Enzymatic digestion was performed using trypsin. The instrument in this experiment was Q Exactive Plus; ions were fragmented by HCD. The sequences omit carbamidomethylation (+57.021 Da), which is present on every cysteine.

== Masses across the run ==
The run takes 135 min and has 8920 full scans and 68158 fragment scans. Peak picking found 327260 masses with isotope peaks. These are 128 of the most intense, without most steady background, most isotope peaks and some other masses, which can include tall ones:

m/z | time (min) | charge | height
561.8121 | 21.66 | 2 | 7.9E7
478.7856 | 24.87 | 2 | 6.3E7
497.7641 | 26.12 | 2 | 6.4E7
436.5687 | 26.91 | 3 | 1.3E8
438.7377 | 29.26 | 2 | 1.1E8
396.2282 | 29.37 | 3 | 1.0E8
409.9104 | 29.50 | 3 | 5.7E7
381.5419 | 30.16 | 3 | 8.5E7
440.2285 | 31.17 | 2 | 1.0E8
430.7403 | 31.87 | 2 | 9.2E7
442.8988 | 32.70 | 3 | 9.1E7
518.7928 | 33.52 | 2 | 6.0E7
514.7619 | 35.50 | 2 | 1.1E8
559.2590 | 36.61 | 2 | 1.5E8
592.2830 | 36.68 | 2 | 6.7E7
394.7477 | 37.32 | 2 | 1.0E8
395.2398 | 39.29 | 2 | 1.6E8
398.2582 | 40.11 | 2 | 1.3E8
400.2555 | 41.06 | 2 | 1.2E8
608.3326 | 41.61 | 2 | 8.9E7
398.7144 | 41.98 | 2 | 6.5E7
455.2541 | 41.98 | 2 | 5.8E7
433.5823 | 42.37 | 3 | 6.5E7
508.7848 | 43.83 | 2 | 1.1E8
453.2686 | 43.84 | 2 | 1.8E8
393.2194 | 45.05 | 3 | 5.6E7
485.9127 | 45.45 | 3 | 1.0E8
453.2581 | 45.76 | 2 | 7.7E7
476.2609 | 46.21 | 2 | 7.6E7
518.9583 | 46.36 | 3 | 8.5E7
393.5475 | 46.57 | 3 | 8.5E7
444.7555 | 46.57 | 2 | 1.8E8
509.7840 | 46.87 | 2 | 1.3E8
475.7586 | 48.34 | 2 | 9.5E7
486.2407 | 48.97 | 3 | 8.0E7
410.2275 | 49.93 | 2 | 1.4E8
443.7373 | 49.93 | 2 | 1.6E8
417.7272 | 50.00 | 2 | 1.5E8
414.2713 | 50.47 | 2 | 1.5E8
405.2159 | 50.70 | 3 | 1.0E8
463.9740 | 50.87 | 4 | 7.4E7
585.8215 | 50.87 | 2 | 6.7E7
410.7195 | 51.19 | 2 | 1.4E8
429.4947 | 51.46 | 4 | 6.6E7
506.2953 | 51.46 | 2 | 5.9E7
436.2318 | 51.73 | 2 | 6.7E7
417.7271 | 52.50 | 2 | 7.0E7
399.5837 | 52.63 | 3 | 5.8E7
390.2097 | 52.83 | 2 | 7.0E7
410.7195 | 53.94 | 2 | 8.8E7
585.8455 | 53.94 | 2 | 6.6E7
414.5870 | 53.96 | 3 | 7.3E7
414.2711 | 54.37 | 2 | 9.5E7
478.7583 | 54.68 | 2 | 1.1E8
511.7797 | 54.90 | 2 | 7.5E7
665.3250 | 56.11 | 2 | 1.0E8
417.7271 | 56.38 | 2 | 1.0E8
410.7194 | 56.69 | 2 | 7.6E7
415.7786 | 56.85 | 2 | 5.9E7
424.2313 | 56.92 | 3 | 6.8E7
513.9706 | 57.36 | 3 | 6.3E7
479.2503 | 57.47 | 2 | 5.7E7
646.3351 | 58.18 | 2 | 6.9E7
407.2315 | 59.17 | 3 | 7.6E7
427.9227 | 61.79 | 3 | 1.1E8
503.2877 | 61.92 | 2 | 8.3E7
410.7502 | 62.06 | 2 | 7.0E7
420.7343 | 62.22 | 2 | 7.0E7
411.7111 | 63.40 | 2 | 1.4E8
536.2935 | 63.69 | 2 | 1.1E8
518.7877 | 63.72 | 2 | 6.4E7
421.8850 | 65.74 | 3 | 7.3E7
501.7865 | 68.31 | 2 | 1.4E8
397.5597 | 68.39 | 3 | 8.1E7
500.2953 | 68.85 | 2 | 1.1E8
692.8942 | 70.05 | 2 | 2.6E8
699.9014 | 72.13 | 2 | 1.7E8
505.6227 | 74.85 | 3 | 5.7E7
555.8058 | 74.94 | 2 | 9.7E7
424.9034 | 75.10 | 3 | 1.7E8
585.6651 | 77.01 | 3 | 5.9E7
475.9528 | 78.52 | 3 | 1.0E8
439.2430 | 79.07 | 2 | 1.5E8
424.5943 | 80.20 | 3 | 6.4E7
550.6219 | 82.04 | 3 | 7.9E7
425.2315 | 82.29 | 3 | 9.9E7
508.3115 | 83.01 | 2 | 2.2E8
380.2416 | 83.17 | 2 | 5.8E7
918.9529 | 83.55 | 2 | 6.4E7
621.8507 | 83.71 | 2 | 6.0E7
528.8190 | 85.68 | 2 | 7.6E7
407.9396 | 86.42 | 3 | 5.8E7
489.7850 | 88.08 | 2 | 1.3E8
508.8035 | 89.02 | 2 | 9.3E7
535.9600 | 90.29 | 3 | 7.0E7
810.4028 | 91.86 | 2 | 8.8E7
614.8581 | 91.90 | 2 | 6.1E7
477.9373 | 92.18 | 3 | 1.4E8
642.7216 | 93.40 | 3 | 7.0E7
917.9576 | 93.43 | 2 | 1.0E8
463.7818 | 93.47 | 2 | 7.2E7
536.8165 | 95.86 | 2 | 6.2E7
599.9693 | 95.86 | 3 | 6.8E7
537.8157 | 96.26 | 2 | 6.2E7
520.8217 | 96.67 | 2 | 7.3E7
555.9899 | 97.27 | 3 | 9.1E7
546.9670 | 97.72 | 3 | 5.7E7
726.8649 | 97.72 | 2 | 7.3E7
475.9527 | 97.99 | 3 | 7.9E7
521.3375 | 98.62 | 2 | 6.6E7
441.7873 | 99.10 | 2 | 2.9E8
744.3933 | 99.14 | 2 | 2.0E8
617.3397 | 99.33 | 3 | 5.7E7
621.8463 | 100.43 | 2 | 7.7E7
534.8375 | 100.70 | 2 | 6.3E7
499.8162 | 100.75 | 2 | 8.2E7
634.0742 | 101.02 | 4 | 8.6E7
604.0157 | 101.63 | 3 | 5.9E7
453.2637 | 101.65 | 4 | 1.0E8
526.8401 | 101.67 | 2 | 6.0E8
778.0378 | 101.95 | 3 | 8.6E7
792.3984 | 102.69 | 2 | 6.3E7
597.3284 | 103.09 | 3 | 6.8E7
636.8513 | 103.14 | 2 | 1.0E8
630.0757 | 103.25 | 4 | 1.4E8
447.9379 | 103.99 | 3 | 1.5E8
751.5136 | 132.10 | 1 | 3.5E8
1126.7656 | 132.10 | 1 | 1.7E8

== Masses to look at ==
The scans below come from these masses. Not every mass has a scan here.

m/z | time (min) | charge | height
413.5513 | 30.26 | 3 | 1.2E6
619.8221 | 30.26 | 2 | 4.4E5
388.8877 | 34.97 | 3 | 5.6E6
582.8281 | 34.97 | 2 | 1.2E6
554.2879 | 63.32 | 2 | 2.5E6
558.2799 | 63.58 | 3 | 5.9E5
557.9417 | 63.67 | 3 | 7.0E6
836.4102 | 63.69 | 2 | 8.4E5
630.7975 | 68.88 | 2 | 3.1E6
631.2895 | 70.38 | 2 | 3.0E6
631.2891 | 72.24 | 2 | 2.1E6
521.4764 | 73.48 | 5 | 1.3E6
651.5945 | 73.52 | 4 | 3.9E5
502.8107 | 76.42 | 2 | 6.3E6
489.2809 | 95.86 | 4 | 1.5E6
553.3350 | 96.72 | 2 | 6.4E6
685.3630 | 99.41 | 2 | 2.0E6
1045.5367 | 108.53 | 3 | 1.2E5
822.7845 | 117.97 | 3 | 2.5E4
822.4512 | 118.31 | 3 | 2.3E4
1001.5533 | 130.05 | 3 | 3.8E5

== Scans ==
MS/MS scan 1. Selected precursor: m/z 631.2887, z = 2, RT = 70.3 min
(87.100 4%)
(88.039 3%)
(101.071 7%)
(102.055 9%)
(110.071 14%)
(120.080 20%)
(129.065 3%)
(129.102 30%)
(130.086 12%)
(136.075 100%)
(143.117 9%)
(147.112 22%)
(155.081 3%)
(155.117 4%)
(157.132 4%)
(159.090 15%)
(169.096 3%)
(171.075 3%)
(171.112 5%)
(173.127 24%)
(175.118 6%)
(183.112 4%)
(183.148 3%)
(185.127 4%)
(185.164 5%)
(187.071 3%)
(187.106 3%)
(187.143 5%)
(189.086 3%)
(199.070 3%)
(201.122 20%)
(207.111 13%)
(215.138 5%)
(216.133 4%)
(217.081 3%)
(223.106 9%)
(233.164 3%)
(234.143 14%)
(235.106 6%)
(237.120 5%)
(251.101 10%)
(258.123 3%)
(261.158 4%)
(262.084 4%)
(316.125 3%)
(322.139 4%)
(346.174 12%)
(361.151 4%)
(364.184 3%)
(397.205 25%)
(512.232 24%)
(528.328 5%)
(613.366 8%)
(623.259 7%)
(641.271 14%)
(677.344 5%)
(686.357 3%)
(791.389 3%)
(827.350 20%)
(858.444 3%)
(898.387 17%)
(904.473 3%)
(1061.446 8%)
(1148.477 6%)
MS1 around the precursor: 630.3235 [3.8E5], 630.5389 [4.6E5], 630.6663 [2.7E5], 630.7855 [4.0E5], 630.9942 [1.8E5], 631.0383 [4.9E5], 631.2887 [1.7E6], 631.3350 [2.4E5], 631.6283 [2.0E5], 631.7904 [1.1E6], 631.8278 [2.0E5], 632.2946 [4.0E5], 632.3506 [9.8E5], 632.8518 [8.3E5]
Labelled peaks: y1 at 147.112, y2 at 234.143, y3 at 397.205, y4 at 512.232, y5 at 641.271, y6 at 827.350, y7 at 898.387, y8 at 1061.446, y9 at 1148.477, b2 at 201.122, b3 at 364.184, y1-H2O at 129.102, y1-NH3 at 130.086, y2-H2O at 216.133, y5-H2O at 623.259, b2-H2O at 183.112, b3-H2O at 346.174, a2 at 173.127, int. YA-CO at 207.111, int. SY-CO at 223.106, int. YA at 235.106, int. SY at 251.101, int. AW at 258.123, int. WE at 316.125, int. SYA at 322.139, immonium E at 102.055, immonium Y at 136.075, immonium W at 159.090
Sequence: LSYAWEN[+0.9840]YSK
Confidence: 0.99

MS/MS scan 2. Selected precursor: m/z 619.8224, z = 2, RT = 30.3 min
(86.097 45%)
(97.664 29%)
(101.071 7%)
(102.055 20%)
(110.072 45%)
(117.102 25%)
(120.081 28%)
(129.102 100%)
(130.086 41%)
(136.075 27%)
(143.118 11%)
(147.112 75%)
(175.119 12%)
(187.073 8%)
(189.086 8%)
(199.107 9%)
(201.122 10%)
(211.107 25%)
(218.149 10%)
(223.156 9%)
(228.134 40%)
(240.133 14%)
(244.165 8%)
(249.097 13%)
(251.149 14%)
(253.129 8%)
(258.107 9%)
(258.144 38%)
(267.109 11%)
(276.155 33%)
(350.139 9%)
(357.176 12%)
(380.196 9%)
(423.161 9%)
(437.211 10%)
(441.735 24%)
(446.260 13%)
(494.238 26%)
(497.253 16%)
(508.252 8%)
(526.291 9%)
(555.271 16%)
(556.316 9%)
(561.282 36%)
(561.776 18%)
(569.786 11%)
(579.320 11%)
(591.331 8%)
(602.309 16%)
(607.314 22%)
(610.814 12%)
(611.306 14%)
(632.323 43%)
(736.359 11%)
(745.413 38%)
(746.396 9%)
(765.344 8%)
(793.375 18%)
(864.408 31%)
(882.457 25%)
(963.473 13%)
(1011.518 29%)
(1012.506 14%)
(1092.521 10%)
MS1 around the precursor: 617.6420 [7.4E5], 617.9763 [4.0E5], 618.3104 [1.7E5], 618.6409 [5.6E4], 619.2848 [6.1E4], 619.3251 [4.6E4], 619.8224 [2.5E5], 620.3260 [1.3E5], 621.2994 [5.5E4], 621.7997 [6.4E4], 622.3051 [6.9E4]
Labelled peaks: y1 at 147.112, y2 at 276.155, y4 at 446.260, y5 at 561.282, y6 at 632.323, y7 at 745.413, y8 at 882.457, y8++ at 441.735, y9 at 1011.518, b2 at 228.134, b3 at 357.176, b4 at 494.238, b5 at 607.314, b7 at 793.375, b8 at 864.408, b9 at 963.473, b10 at 1092.521, y1-H2O at 129.102, y1-NH3 at 130.086, y2-H2O at 258.144, y9-H2O++ at 497.253, y10-NH3++ at 561.776, b2-NH3 at 211.107, a5 at 579.320, parent-H2O++ at 610.814, parent-NH3++ at 611.306, int. HI-CO at 223.156, int. EH-H2O at 249.097, int. HI at 251.149, int. QE at 258.107, int. EH at 267.109, int. HIAD at 437.211, int. QEHI at 508.252, immonium L/I at 86.097, immonium Q at 101.071, immonium E at 102.055, immonium H at 110.072
Sequence: VQEHIADAVEK
Confidence: 0.99

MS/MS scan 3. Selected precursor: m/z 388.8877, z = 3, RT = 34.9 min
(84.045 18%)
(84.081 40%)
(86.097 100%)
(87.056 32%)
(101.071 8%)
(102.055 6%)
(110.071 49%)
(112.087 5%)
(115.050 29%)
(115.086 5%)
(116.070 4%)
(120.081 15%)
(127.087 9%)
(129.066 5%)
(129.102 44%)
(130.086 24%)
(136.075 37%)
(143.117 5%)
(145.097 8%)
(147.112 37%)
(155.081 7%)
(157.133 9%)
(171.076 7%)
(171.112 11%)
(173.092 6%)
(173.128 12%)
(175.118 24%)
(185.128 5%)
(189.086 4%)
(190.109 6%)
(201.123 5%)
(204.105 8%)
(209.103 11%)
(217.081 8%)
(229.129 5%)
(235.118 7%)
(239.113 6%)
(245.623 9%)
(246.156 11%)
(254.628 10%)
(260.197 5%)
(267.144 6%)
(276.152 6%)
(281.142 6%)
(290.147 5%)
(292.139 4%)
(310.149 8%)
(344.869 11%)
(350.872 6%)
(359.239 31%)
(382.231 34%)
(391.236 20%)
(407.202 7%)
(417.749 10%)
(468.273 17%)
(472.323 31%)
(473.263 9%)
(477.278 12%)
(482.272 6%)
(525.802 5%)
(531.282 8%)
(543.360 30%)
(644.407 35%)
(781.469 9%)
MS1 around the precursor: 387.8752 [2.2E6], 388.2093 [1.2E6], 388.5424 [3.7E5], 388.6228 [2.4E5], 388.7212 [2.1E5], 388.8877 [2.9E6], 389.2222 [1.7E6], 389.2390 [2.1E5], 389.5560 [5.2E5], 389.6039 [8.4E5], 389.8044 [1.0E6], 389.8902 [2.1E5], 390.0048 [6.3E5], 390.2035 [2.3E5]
Labelled peaks: y1 at 175.118, y2 at 246.156, y3 at 359.239, y4 at 472.323, y5 at 543.360, y6 at 644.407, y7 at 781.469, y7++ at 391.236, y9++ at 477.278, y10++ at 525.802, y10+++ at 350.872, b2 at 115.050, y2-NH3 at 229.129, y7-H2O++ at 382.231, y8-H2O++ at 417.749, y9-H2O++ at 468.273, a2 at 87.056, int. GP-CO at 127.087, int. TA-CO at 145.097, int. GP at 155.081, int. AI-CO at 157.133, int. TA at 173.092, int. AI at 185.128, int. AH at 209.103, int. HT at 239.113, int. TAH-H2O at 292.139, int. TAH at 310.149, int. PTAH at 407.202, immonium L/I at 86.097, immonium H at 110.071, immonium R-NH3 at 112.087
Sequence: GGPTAHTAILAR
Confidence: 0.99

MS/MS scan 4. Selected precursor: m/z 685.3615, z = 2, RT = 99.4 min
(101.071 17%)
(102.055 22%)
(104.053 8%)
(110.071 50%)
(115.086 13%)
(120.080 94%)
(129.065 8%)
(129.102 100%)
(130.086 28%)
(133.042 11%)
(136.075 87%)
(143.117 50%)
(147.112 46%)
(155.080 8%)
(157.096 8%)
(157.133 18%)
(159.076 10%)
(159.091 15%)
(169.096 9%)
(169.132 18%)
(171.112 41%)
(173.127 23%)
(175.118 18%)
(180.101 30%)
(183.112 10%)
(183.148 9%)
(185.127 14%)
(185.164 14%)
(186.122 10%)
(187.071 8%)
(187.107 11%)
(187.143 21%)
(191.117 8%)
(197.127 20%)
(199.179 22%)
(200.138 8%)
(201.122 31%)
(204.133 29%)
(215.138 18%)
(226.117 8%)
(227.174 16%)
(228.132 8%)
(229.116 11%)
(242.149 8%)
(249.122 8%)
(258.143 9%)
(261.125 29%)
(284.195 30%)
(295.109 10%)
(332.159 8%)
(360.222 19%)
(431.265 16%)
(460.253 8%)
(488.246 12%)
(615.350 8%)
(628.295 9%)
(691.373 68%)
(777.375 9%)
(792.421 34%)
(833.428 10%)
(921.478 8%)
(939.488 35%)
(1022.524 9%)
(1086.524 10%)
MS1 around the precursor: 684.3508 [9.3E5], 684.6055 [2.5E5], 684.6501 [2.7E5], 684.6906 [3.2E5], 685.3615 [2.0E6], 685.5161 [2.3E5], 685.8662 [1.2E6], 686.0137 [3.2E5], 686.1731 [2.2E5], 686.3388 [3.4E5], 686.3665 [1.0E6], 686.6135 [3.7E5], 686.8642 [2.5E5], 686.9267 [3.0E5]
Labelled peaks: y1 at 147.112, y2 at 204.133, y4 at 360.222, y7 at 691.373, y8 at 792.421, y9 at 939.488, y10 at 1086.524, b2 at 171.112, b3 at 284.195, y1-H2O at 129.102, y1-NH3 at 130.086, y2-H2O at 186.122, y2-NH3 at 187.107, y9-H2O at 921.478, y10-CH4SO at 1022.524, b6-CH4SO at 615.350, a2 at 143.117, int. AG-CO at 101.071, int. AG at 129.065, int. GV at 157.096, int. IL-CO at 199.179, int. IL at 227.174, int. AGV at 228.132, int. FT at 249.122, int. LM[+15.9949] at 261.125, int. M[+15.9949]F at 295.109, int. PYA at 332.159, int. PYAGV at 488.246, immonium M at 104.053, immonium F at 120.080, immonium Y at 136.075
Sequence: GILM[+15.9949]FTPYAGVGK
Confidence: 0.99

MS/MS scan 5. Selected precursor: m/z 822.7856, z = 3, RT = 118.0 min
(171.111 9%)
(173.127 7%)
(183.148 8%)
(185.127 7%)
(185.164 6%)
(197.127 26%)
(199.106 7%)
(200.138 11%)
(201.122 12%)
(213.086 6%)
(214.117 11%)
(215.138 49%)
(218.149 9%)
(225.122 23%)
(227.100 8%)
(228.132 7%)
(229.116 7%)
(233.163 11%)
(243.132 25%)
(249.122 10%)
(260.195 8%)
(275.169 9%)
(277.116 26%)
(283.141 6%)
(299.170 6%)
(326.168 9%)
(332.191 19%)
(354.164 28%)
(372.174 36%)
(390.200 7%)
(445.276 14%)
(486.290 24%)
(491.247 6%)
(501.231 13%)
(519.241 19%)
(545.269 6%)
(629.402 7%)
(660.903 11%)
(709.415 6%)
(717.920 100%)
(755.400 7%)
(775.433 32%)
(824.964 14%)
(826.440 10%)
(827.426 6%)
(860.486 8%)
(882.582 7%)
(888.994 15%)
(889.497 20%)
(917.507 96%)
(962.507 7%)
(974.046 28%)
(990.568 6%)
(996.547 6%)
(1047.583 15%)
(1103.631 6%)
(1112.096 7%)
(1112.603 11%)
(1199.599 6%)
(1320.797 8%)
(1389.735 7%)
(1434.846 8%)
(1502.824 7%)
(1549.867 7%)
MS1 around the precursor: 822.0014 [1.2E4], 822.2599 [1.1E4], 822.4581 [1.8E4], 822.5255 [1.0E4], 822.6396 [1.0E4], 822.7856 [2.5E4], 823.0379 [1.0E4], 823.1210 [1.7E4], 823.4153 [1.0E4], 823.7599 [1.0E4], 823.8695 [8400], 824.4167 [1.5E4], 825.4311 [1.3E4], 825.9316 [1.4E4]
Labelled peaks: y2 at 218.149, y3 at 275.169, y4 at 332.191, y5 at 445.276, y7 at 629.402, y13 at 1320.797, y13++ at 660.903, y14 at 1434.846, y14++ at 717.920, y15 at 1549.867, y15++ at 775.433, y16++ at 824.964, y17++ at 860.486, y18++ at 888.994, y19++ at 917.507, y20++ at 974.046, y21++ at 1047.583, y22++ at 1112.096, b2 at 243.132, b3 at 372.174, b4 at 519.241, y2-H2O at 200.138, y2-NH3 at 201.122, y14-NH3++ at 709.415, b2-H2O at 225.122, b3-H2O at 354.164, b4-H2O at 501.231, a2 at 215.138, a4 at 491.247, int. IG at 171.111, int. AI at 185.127, int. PE-CO at 199.106, int. PE at 227.100, int. IGG at 228.132, int. EF-CO at 249.122, int. EF at 277.116, int. IGGA at 299.170, int. IEF at 390.200, y18++ isotope at 889.497, y22++ isotope at 1112.603
Sequence: EIEFIGGAVDNPERPLVAILGGAK picked at isotope +1
Confidence: 0.99

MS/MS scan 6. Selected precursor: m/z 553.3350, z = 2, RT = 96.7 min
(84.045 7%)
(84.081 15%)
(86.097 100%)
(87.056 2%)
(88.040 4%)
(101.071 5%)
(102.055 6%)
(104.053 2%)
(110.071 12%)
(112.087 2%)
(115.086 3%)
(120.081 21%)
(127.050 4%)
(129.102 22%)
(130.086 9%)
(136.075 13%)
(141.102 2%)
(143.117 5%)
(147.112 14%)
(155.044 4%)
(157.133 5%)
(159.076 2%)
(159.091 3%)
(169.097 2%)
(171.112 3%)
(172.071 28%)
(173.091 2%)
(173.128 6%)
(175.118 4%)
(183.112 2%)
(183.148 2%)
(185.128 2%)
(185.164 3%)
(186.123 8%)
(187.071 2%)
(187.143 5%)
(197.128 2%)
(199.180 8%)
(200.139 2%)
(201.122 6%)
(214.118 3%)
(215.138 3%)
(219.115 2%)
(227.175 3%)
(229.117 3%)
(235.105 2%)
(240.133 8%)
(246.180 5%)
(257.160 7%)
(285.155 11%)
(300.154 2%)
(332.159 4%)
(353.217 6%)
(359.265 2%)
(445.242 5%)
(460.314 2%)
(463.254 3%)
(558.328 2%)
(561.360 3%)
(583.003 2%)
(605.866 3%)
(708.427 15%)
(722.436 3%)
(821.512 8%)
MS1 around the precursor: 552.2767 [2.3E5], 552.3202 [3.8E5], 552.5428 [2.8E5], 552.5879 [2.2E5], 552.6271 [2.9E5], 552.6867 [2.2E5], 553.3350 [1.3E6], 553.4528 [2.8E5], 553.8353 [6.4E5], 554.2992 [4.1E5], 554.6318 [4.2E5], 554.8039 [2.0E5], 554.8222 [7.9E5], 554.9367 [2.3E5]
Labelled peaks: y1 at 147.112, y2 at 246.180, y3 at 359.265, y4 at 460.314, y5 at 561.360, y6 at 708.427, y7 at 821.512, b2 at 172.071, b3 at 285.155, y1-H2O at 129.102, y1-NH3 at 130.086, b2-NH3 at 155.044, a3 at 257.160, int. TI-CO at 187.143, int. TI-H2O at 197.128, int. II-CO at 199.180, int. TI at 215.138, int. II at 227.175, int. IFTT at 463.254, immonium K-NH3 at 84.081, immonium L/I at 86.097, immonium N at 87.056, immonium F at 120.081
Sequence: GNIIFTTIVK
Confidence: 0.99

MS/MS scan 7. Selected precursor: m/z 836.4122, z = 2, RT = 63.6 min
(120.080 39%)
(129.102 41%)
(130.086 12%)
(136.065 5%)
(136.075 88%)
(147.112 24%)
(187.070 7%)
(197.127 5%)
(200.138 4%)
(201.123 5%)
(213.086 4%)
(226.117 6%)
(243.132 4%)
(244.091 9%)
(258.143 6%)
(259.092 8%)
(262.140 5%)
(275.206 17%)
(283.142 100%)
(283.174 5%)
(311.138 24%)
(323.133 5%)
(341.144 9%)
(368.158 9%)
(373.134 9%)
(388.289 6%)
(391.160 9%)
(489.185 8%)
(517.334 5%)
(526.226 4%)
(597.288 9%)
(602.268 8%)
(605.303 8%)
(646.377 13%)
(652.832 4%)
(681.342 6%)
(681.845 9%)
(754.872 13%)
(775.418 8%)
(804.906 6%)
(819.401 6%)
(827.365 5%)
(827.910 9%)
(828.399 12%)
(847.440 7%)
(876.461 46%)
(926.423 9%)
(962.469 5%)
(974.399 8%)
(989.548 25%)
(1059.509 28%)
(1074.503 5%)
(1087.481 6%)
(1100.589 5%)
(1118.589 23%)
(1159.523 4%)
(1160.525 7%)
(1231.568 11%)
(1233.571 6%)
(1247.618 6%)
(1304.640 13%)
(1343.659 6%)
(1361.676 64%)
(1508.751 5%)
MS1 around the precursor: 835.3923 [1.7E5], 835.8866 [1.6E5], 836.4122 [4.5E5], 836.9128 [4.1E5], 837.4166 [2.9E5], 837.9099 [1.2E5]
Labelled peaks: y1 at 147.112, y2 at 275.206, y3 at 388.289, y4 at 517.334, y5 at 646.377, y6 at 775.418, y7 at 876.461, y8 at 989.548, y9 at 1118.589, y10 at 1247.618, y11 at 1304.640, y11++ at 652.832, y12 at 1361.676, y12++ at 681.342, y13 at 1508.751, y13++ at 754.872, b2 at 311.138, b3 at 368.158, y1-H2O at 129.102, y1-NH3 at 130.086, y9-H2O at 1100.589, y12-H2O at 1343.659, a2 at 283.142, int. GE at 187.070, int. EI at 243.132, int. GGE at 244.091, int. EE at 259.092, int. GGEE at 373.134, int. FGGE at 391.160, immonium F at 120.080, immonium Y at 136.075, y12++ isotope at 681.845
Sequence: YFGGEEITEEEIKK
Confidence: 0.99

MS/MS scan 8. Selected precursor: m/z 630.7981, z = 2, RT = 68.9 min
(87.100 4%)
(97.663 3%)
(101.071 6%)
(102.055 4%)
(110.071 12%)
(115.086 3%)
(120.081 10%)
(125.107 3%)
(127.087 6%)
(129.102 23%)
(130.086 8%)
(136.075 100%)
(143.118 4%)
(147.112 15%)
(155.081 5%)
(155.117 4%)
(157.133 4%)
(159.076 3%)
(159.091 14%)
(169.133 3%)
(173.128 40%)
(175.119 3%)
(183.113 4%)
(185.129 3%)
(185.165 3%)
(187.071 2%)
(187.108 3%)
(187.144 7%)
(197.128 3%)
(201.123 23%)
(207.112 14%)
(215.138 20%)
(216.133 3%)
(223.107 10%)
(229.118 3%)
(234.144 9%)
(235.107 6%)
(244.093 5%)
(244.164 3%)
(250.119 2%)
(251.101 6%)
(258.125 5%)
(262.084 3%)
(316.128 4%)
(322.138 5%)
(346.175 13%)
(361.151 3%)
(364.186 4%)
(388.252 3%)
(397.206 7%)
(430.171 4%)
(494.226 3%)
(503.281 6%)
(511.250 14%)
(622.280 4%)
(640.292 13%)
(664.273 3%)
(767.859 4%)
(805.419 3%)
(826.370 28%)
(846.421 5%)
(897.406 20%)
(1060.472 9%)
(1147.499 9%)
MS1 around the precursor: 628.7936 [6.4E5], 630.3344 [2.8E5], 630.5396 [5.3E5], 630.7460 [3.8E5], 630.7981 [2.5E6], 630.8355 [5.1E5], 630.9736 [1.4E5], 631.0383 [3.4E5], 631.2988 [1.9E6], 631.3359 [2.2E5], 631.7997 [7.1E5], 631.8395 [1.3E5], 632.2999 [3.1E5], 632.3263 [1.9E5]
Compared with scan 1, the neutral mass is about 0.98 Da lighter. Shared peaks include that scan's b2, b3, y1, y2 and y3. Moved by the same mass: that scan's y4 to 511.250, y5 to 640.292, y6 to 826.370, y7 to 897.406, y8 to 1060.472.
Labelled peaks: y1 at 147.112, y2 at 234.144, y3 at 397.206, y4 at 511.250, y5 at 640.292, y6 at 826.370, y7 at 897.406, y8 at 1060.472, y9 at 1147.499, b2 at 201.123, b3 at 364.186, y1-H2O at 129.102, y1-NH3 at 130.086, y2-H2O at 216.133, y4-NH3 at 494.226, b2-H2O at 183.113, b3-H2O at 346.175, a2 at 173.128, parent-NH3++ at 622.280, int. YA-CO at 207.112, int. SY-CO at 223.107, int. YA at 235.107, int. EN at 244.093, int. SY at 251.101, int. AW at 258.125, int. WE at 316.128, int. SYA at 322.138, int. WEN at 430.171, immonium E at 102.055, immonium Y at 136.075, immonium W at 159.091
Sequence: LSYAWENYSK
Confidence: 0.99

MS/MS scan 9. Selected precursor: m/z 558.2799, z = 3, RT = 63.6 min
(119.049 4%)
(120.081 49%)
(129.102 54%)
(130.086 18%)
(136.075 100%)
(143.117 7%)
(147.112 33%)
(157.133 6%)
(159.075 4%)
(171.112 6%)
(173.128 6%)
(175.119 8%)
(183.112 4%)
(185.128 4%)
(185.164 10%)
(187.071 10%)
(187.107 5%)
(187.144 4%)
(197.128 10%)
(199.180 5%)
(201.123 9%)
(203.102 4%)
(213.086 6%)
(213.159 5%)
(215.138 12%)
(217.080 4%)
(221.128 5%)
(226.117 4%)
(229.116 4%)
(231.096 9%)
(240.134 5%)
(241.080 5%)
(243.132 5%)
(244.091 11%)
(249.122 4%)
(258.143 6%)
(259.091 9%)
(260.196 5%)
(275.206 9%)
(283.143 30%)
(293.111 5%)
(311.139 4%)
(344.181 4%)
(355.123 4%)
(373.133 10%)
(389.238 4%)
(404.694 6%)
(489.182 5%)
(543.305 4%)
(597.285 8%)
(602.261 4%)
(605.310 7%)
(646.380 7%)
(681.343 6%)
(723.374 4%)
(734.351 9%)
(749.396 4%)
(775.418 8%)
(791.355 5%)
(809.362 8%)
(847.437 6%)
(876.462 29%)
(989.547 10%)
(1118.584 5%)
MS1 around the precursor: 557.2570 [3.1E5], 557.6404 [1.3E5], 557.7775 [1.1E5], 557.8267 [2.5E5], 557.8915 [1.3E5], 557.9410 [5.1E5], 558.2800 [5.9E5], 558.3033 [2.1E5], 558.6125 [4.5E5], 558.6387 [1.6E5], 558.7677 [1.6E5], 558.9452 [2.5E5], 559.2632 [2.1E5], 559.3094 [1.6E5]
Labelled peaks: y1 at 147.112, y2 at 275.206, y5 at 646.380, y6 at 775.418, y7 at 876.462, y8 at 989.547, y9 at 1118.584, y12++ at 681.343, b2 at 311.139, y1-H2O at 129.102, y1-NH3 at 130.086, a2 at 283.143, int. GE-CO at 159.075, int. GE at 187.071, int. IT-CO at 187.144, int. IT-H2O at 197.128, int. TE-CO at 203.102, int. TE-H2O at 213.086, int. IT at 215.138, int. TE at 231.096, int. EE-H2O at 241.080, int. EI at 243.132, int. GGE at 244.091, int. EE at 259.091, int. EIT at 344.181, int. GGEE at 373.133, int. TEEE at 489.182, immonium F at 120.081, immonium Y at 136.075
Sequence: YFGGEEITEEEIKK picked at isotope +1
Confidence: 0.90

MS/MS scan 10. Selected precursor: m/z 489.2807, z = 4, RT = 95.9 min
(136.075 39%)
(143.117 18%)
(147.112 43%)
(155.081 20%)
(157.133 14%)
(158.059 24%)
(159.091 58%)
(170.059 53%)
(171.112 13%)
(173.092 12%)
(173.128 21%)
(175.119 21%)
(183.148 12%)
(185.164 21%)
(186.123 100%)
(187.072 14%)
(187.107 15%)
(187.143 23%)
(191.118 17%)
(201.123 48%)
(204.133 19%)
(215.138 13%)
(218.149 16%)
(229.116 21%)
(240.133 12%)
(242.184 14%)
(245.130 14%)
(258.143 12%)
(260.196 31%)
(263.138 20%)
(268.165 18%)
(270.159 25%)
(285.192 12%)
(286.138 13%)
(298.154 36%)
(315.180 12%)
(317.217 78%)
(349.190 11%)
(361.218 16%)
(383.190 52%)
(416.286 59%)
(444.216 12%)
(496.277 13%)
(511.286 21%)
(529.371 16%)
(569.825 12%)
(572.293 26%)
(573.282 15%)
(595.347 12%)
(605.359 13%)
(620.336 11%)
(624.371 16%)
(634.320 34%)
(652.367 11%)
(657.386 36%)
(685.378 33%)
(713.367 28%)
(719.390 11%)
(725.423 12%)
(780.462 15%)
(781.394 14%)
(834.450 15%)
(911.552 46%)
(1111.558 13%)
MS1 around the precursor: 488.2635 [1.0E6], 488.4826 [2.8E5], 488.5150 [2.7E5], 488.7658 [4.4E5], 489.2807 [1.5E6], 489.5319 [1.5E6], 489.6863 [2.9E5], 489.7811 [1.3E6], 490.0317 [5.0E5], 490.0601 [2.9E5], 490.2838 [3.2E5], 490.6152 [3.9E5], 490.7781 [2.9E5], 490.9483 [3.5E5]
Labelled peaks: y2 at 260.196, y3 at 317.217, y4 at 416.286, y5 at 529.371, y9 at 911.552, b2 at 315.180, b13++ at 713.367, y2-H2O at 242.184, b2-NH3 at 298.154, int. PGL at 268.165, int. VGK at 285.192, int. GLD at 286.138, int. PGLD at 383.190, int. PGLDL at 496.277, immonium W at 159.091
Sequence: WKEGEATLKPGLDLVGKI
Confidence: 0.90

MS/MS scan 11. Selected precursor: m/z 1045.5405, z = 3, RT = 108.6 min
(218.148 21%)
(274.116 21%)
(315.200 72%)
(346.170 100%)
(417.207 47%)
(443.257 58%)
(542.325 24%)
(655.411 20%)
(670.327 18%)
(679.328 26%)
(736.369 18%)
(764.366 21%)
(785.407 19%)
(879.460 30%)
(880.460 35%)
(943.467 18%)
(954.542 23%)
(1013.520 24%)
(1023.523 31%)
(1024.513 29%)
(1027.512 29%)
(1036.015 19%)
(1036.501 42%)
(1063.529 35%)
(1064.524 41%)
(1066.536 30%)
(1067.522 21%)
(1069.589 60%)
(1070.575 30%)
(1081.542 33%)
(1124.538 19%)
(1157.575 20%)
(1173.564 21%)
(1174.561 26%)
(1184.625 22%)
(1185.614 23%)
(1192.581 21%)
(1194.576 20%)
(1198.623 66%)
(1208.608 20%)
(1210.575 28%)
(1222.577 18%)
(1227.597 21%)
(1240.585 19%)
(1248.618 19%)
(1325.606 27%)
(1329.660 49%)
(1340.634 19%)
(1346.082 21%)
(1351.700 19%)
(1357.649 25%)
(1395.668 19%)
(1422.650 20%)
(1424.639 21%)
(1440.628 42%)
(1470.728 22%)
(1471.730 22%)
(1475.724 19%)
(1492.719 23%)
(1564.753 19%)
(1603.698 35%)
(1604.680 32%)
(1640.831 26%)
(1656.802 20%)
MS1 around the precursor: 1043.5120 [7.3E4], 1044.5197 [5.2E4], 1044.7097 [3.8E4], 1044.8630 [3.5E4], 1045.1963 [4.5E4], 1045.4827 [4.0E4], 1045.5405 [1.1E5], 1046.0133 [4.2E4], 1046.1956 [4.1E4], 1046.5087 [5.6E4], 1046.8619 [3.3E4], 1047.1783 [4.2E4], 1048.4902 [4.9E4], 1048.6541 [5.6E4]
Labelled peaks: y2 at 218.148, y3 at 315.200, y5 at 443.257, y6 at 542.325, y7 at 655.411, y11 at 1069.589, y12 at 1198.623, y13 at 1329.660, y14 at 1492.719, y21++ at 1081.542, b11 at 1173.564, b13 at 1357.649, b13++ at 679.328, b14 at 1470.728, b15++ at 785.407, b16 at 1640.831, y17-H2O++ at 879.460, b13-H2O++ at 670.327, b11 isotope at 1174.561, b14 isotope at 1471.730
Sequence: VIEN[+0.9840]AEGTRTTPSIVAYMEDGEILVGAPAK picked at isotope +2
Confidence: 0.90

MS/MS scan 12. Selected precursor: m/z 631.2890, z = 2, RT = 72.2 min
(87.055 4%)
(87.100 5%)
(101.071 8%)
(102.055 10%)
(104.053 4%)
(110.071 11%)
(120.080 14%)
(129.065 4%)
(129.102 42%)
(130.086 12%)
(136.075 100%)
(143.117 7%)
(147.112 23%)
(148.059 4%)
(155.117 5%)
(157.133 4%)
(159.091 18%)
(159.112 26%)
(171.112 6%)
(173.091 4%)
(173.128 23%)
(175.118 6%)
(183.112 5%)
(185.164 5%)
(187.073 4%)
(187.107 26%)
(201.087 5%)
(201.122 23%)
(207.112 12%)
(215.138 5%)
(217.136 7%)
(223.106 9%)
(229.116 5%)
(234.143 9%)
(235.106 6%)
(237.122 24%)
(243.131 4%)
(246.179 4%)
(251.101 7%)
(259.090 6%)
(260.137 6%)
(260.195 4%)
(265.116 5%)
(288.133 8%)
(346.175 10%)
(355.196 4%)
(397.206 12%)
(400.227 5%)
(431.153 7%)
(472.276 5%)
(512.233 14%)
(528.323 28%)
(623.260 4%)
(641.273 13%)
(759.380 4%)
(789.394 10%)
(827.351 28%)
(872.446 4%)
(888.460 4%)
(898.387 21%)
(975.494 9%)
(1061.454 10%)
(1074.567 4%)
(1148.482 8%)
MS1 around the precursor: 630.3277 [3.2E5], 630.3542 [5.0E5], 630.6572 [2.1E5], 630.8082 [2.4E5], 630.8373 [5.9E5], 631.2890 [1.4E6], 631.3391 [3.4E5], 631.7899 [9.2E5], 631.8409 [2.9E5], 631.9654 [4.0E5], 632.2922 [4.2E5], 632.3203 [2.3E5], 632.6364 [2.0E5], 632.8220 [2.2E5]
Same precursor as scan 1, but 2 min later. Shared peaks include that scan's y2, y3, y4, y5, y6, y7, y8 and y9.
Labelled peaks: y1 at 147.112, y2 at 234.143, y3 at 397.206, y4 at 512.233, y5 at 641.273, y6 at 827.351, y7 at 898.387, y8 at 1061.454, y9 at 1148.482, b2 at 201.122, y1-H2O at 129.102, y1-NH3 at 130.086, y5-H2O at 623.260, b2-H2O at 183.112, b3-H2O at 346.175, a2 at 173.128, int. YA-CO at 207.112, int. SY-CO at 223.106, int. YA at 235.106, int. SY at 251.101, int. WEN[+0.9840] at 431.153, immonium E at 102.055, immonium Y at 136.075, immonium W at 159.091
Sequence: LSYAWEN[+0.9840]YSK
Confidence: 0.99

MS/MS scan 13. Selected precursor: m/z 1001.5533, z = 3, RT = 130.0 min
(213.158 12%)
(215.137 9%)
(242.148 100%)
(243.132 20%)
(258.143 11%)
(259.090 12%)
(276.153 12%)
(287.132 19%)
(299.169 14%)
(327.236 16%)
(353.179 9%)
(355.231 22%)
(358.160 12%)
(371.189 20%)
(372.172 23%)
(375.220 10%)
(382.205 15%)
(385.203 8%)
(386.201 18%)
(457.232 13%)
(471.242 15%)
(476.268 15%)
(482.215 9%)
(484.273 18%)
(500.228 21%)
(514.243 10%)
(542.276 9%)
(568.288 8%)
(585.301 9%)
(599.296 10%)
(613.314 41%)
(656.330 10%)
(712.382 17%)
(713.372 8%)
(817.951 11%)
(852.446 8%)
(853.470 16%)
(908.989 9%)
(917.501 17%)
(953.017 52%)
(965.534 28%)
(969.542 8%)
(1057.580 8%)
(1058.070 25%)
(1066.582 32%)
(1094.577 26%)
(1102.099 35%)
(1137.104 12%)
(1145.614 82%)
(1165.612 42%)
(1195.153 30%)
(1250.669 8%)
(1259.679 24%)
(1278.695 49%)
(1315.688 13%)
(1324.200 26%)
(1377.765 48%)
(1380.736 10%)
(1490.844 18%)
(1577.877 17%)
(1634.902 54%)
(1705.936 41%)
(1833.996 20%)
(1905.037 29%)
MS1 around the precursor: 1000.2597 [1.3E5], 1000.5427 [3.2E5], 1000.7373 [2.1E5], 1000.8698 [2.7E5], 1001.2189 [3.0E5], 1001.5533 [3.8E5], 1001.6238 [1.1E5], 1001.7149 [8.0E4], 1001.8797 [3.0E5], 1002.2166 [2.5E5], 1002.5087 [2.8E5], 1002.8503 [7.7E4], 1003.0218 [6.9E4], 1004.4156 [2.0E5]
Labelled peaks: y2 at 276.153, y3 at 375.220, y4 at 476.268, y8 at 965.534, y9 at 1094.577, y10 at 1165.612, y11 at 1278.695, y12 at 1377.765, y13 at 1490.844, y14 at 1577.877, y15 at 1634.902, y15++ at 817.951, y16 at 1705.936, y16++ at 853.470, y17 at 1833.996, y17++ at 917.501, y18 at 1905.037, y18++ at 953.017, y20++ at 1066.582, y21++ at 1102.099, y22++ at 1145.614, y23++ at 1195.153, y24++ at 1259.679, y25++ at 1324.200, y26++ at 1380.736, b3 at 242.148, b4 at 355.231, b5 at 484.273, b6 at 613.314, b7 at 712.382, y2-H2O at 258.143, y17-NH3++ at 908.989, y20-H2O++ at 1057.580, y20-NH3++ at 1058.070, y22-NH3++ at 1137.104, y24-H2O++ at 1250.669, y25-NH3++ at 1315.688, b9-H2O at 852.446, a4 at 327.236, int. VI at 213.158, int. LT at 215.137, int. IE at 243.132, int. EE at 259.090, int. SAQ at 287.132, int. AQV at 299.169, int. EEV at 358.160, int. IEE at 372.172, int. VSAQ at 386.201, int. VIEE at 471.242
Sequence: AAVIEEVSAQVAQAGSIVLAEYRGLTVEK picked at isotope +1
Confidence: 0.90

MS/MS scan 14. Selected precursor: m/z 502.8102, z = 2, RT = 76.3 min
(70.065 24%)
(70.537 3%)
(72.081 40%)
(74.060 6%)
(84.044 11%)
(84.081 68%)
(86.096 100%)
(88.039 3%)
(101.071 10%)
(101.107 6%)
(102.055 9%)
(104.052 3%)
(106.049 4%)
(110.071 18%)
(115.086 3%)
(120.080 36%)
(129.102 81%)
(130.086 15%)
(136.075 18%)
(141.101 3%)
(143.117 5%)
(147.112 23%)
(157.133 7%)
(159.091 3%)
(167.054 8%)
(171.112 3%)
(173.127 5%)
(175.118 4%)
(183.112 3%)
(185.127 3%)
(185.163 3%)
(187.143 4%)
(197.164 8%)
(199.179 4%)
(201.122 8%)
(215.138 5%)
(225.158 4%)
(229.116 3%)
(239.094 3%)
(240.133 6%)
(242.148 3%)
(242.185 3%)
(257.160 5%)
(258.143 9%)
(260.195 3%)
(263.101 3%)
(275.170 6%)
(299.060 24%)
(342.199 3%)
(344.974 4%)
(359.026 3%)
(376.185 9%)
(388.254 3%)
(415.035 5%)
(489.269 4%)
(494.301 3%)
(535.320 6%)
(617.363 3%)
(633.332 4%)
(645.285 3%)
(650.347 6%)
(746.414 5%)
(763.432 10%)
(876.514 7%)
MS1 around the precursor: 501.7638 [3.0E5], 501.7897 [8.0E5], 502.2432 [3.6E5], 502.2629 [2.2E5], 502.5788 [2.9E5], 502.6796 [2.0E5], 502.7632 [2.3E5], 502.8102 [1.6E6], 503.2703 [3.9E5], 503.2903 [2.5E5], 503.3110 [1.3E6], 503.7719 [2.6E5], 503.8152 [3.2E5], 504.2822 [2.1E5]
Labelled peaks: y1 at 147.112, y2 at 275.170, y3 at 388.254, y4 at 535.320, y5 at 650.347, y6 at 763.432, y7 at 876.514, b2 at 242.185, b5 at 617.363, y1-H2O at 129.102, y1-NH3 at 130.086, y2-H2O at 257.160, y2-NH3 at 258.143, b2-NH3 at 225.158, a1 at 101.107, int. LID at 342.199, int. IDF at 376.185, int. LIDF at 489.269, immonium Q-NH3 at 84.044, immonium K-NH3 at 84.081, immonium L/I at 86.096, immonium D at 88.039, immonium Q at 101.071, immonium F at 120.080
Sequence: KLIDFLQK
Confidence: 0.99

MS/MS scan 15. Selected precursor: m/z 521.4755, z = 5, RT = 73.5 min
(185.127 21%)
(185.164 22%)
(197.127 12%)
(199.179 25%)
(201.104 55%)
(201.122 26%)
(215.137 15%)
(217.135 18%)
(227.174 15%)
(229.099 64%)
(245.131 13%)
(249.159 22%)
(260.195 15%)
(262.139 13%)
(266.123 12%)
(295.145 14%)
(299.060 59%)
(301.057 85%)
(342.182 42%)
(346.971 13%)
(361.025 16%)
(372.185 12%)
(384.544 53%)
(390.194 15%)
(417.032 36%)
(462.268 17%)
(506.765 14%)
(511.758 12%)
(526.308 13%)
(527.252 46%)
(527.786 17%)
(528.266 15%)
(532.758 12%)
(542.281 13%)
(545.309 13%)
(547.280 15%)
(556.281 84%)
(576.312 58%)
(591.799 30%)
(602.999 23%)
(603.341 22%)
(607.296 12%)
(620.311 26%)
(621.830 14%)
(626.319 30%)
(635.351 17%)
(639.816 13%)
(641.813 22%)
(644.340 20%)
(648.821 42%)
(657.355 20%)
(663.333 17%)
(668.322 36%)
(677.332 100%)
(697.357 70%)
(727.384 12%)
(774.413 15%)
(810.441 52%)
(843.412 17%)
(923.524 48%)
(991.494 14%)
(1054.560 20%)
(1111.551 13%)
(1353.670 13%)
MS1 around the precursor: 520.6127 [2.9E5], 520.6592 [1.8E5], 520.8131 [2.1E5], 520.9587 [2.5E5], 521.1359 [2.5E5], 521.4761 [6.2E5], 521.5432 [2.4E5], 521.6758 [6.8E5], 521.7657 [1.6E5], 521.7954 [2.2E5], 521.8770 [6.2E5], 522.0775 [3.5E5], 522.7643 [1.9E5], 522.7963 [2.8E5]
Labelled peaks: y2 at 262.139, y3 at 390.194, y4 at 527.252, y5 at 626.319, y6 at 697.357, y7 at 810.441, y8 at 923.524, y8++ at 462.268, y9 at 1054.560, y9++ at 527.786, y10++ at 576.312, y10+++ at 384.544, b11 at 1111.551, b11++ at 556.281, b12++ at 591.799, b13++ at 620.311, b14++ at 648.821, b15 at 1353.670, b15++ at 677.332, y3-H2O at 372.185, b10-H2O++ at 511.758, b11-H2O++ at 547.280, b14-H2O++ at 639.816, b15-H2O++ at 668.322, int. IA at 185.127, int. VP at 197.127, int. LI-CO at 199.179, int. PM-CO at 201.104, int. TV at 201.122, int. ML-CO at 217.135, int. LI at 227.174, int. PM at 229.099, int. ML at 245.131, int. HQ at 266.123, int. PML at 342.182
Sequence: APGHTVRGTYAAGGGVPMLIAVHQDK
Confidence: 0.99

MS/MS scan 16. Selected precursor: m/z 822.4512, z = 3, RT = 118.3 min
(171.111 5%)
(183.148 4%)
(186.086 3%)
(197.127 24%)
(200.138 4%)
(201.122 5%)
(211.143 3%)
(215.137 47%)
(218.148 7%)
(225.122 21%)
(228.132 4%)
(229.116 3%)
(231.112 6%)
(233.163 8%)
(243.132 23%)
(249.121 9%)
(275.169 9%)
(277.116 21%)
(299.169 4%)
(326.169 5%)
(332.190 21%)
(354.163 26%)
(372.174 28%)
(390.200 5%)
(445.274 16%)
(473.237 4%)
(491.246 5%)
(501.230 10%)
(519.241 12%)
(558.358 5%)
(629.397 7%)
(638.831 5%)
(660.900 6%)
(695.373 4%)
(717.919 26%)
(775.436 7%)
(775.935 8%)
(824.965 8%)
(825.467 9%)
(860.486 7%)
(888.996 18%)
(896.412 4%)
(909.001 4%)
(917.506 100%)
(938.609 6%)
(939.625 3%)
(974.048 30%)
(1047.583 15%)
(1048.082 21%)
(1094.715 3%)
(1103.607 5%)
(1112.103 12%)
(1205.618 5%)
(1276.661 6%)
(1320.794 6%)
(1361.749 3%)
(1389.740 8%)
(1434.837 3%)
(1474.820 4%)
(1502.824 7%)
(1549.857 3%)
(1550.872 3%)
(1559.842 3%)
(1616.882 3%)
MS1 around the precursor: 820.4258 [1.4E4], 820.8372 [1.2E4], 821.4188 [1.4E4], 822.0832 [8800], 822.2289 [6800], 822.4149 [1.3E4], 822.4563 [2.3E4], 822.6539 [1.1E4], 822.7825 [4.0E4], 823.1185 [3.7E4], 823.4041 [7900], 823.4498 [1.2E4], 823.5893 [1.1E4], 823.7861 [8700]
Labelled peaks: y2 at 218.148, y3 at 275.169, y4 at 332.190, y5 at 445.274, y6 at 558.358, y7 at 629.397, y13 at 1320.794, y13++ at 660.900, y14 at 1434.837, y14++ at 717.919, y15 at 1549.857, y15++ at 775.436, y16++ at 824.965, y17++ at 860.486, y18++ at 888.996, y19++ at 917.506, y20++ at 974.048, y21++ at 1047.583, y22++ at 1112.103, b2 at 243.132, b3 at 372.174, b4 at 519.241, y2-H2O at 200.138, y2-NH3 at 201.122, y19-NH3++ at 909.001, b2-H2O at 225.122, b3-H2O at 354.163, b4-H2O at 501.230, a2 at 215.137, a4 at 491.246, int. IG at 171.111, int. PL-CO at 183.148, int. GGA at 186.086, int. PL at 211.143, int. IGG at 228.132, int. EF-CO at 249.121, int. EF at 277.116, int. IGGA at 299.169, int. IEF at 390.200, y15++ isotope at 775.935, y16++ isotope at 825.467, y21++ isotope at 1048.082, y15 isotope at 1550.872
Sequence: EIEFIGGAVDNPERPLVAILGGAK
Confidence: 0.99

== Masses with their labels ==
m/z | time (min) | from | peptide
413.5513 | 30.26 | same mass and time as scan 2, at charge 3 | VQEHIADAVEK
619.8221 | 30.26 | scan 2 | VQEHIADAVEK
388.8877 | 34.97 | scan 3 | GGPTAHTAILAR
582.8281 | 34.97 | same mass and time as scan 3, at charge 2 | GGPTAHTAILAR
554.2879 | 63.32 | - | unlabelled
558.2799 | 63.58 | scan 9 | YFGGEEITEEEIKK picked at isotope +1
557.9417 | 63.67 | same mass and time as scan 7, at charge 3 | YFGGEEITEEEIKK
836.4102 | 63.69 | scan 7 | YFGGEEITEEEIKK
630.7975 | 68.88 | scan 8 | LSYAWENYSK
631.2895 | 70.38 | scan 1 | LSYAWEN[+0.9840]YSK
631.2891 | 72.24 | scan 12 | LSYAWEN[+0.9840]YSK
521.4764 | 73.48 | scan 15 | APGHTVRGTYAAGGGVPMLIAVHQDK
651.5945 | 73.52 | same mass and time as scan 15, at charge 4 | APGHTVRGTYAAGGGVPMLIAVHQDK
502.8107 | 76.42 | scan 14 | KLIDFLQK
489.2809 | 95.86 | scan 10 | WKEGEATLKPGLDLVGKI
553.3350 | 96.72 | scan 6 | GNIIFTTIVK
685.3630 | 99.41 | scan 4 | GILM[+15.9949]FTPYAGVGK
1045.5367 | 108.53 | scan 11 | VIEN[+0.9840]AEGTRTTPSIVAYMEDGEILVGAPAK picked at isotope +2
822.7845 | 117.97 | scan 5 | EIEFIGGAVDNPERPLVAILGGAK picked at isotope +1
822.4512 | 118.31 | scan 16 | EIEFIGGAVDNPERPLVAILGGAK
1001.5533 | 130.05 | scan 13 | AAVIEEVSAQVAQAGSIVLAEYRGLTVEK picked at isotope +1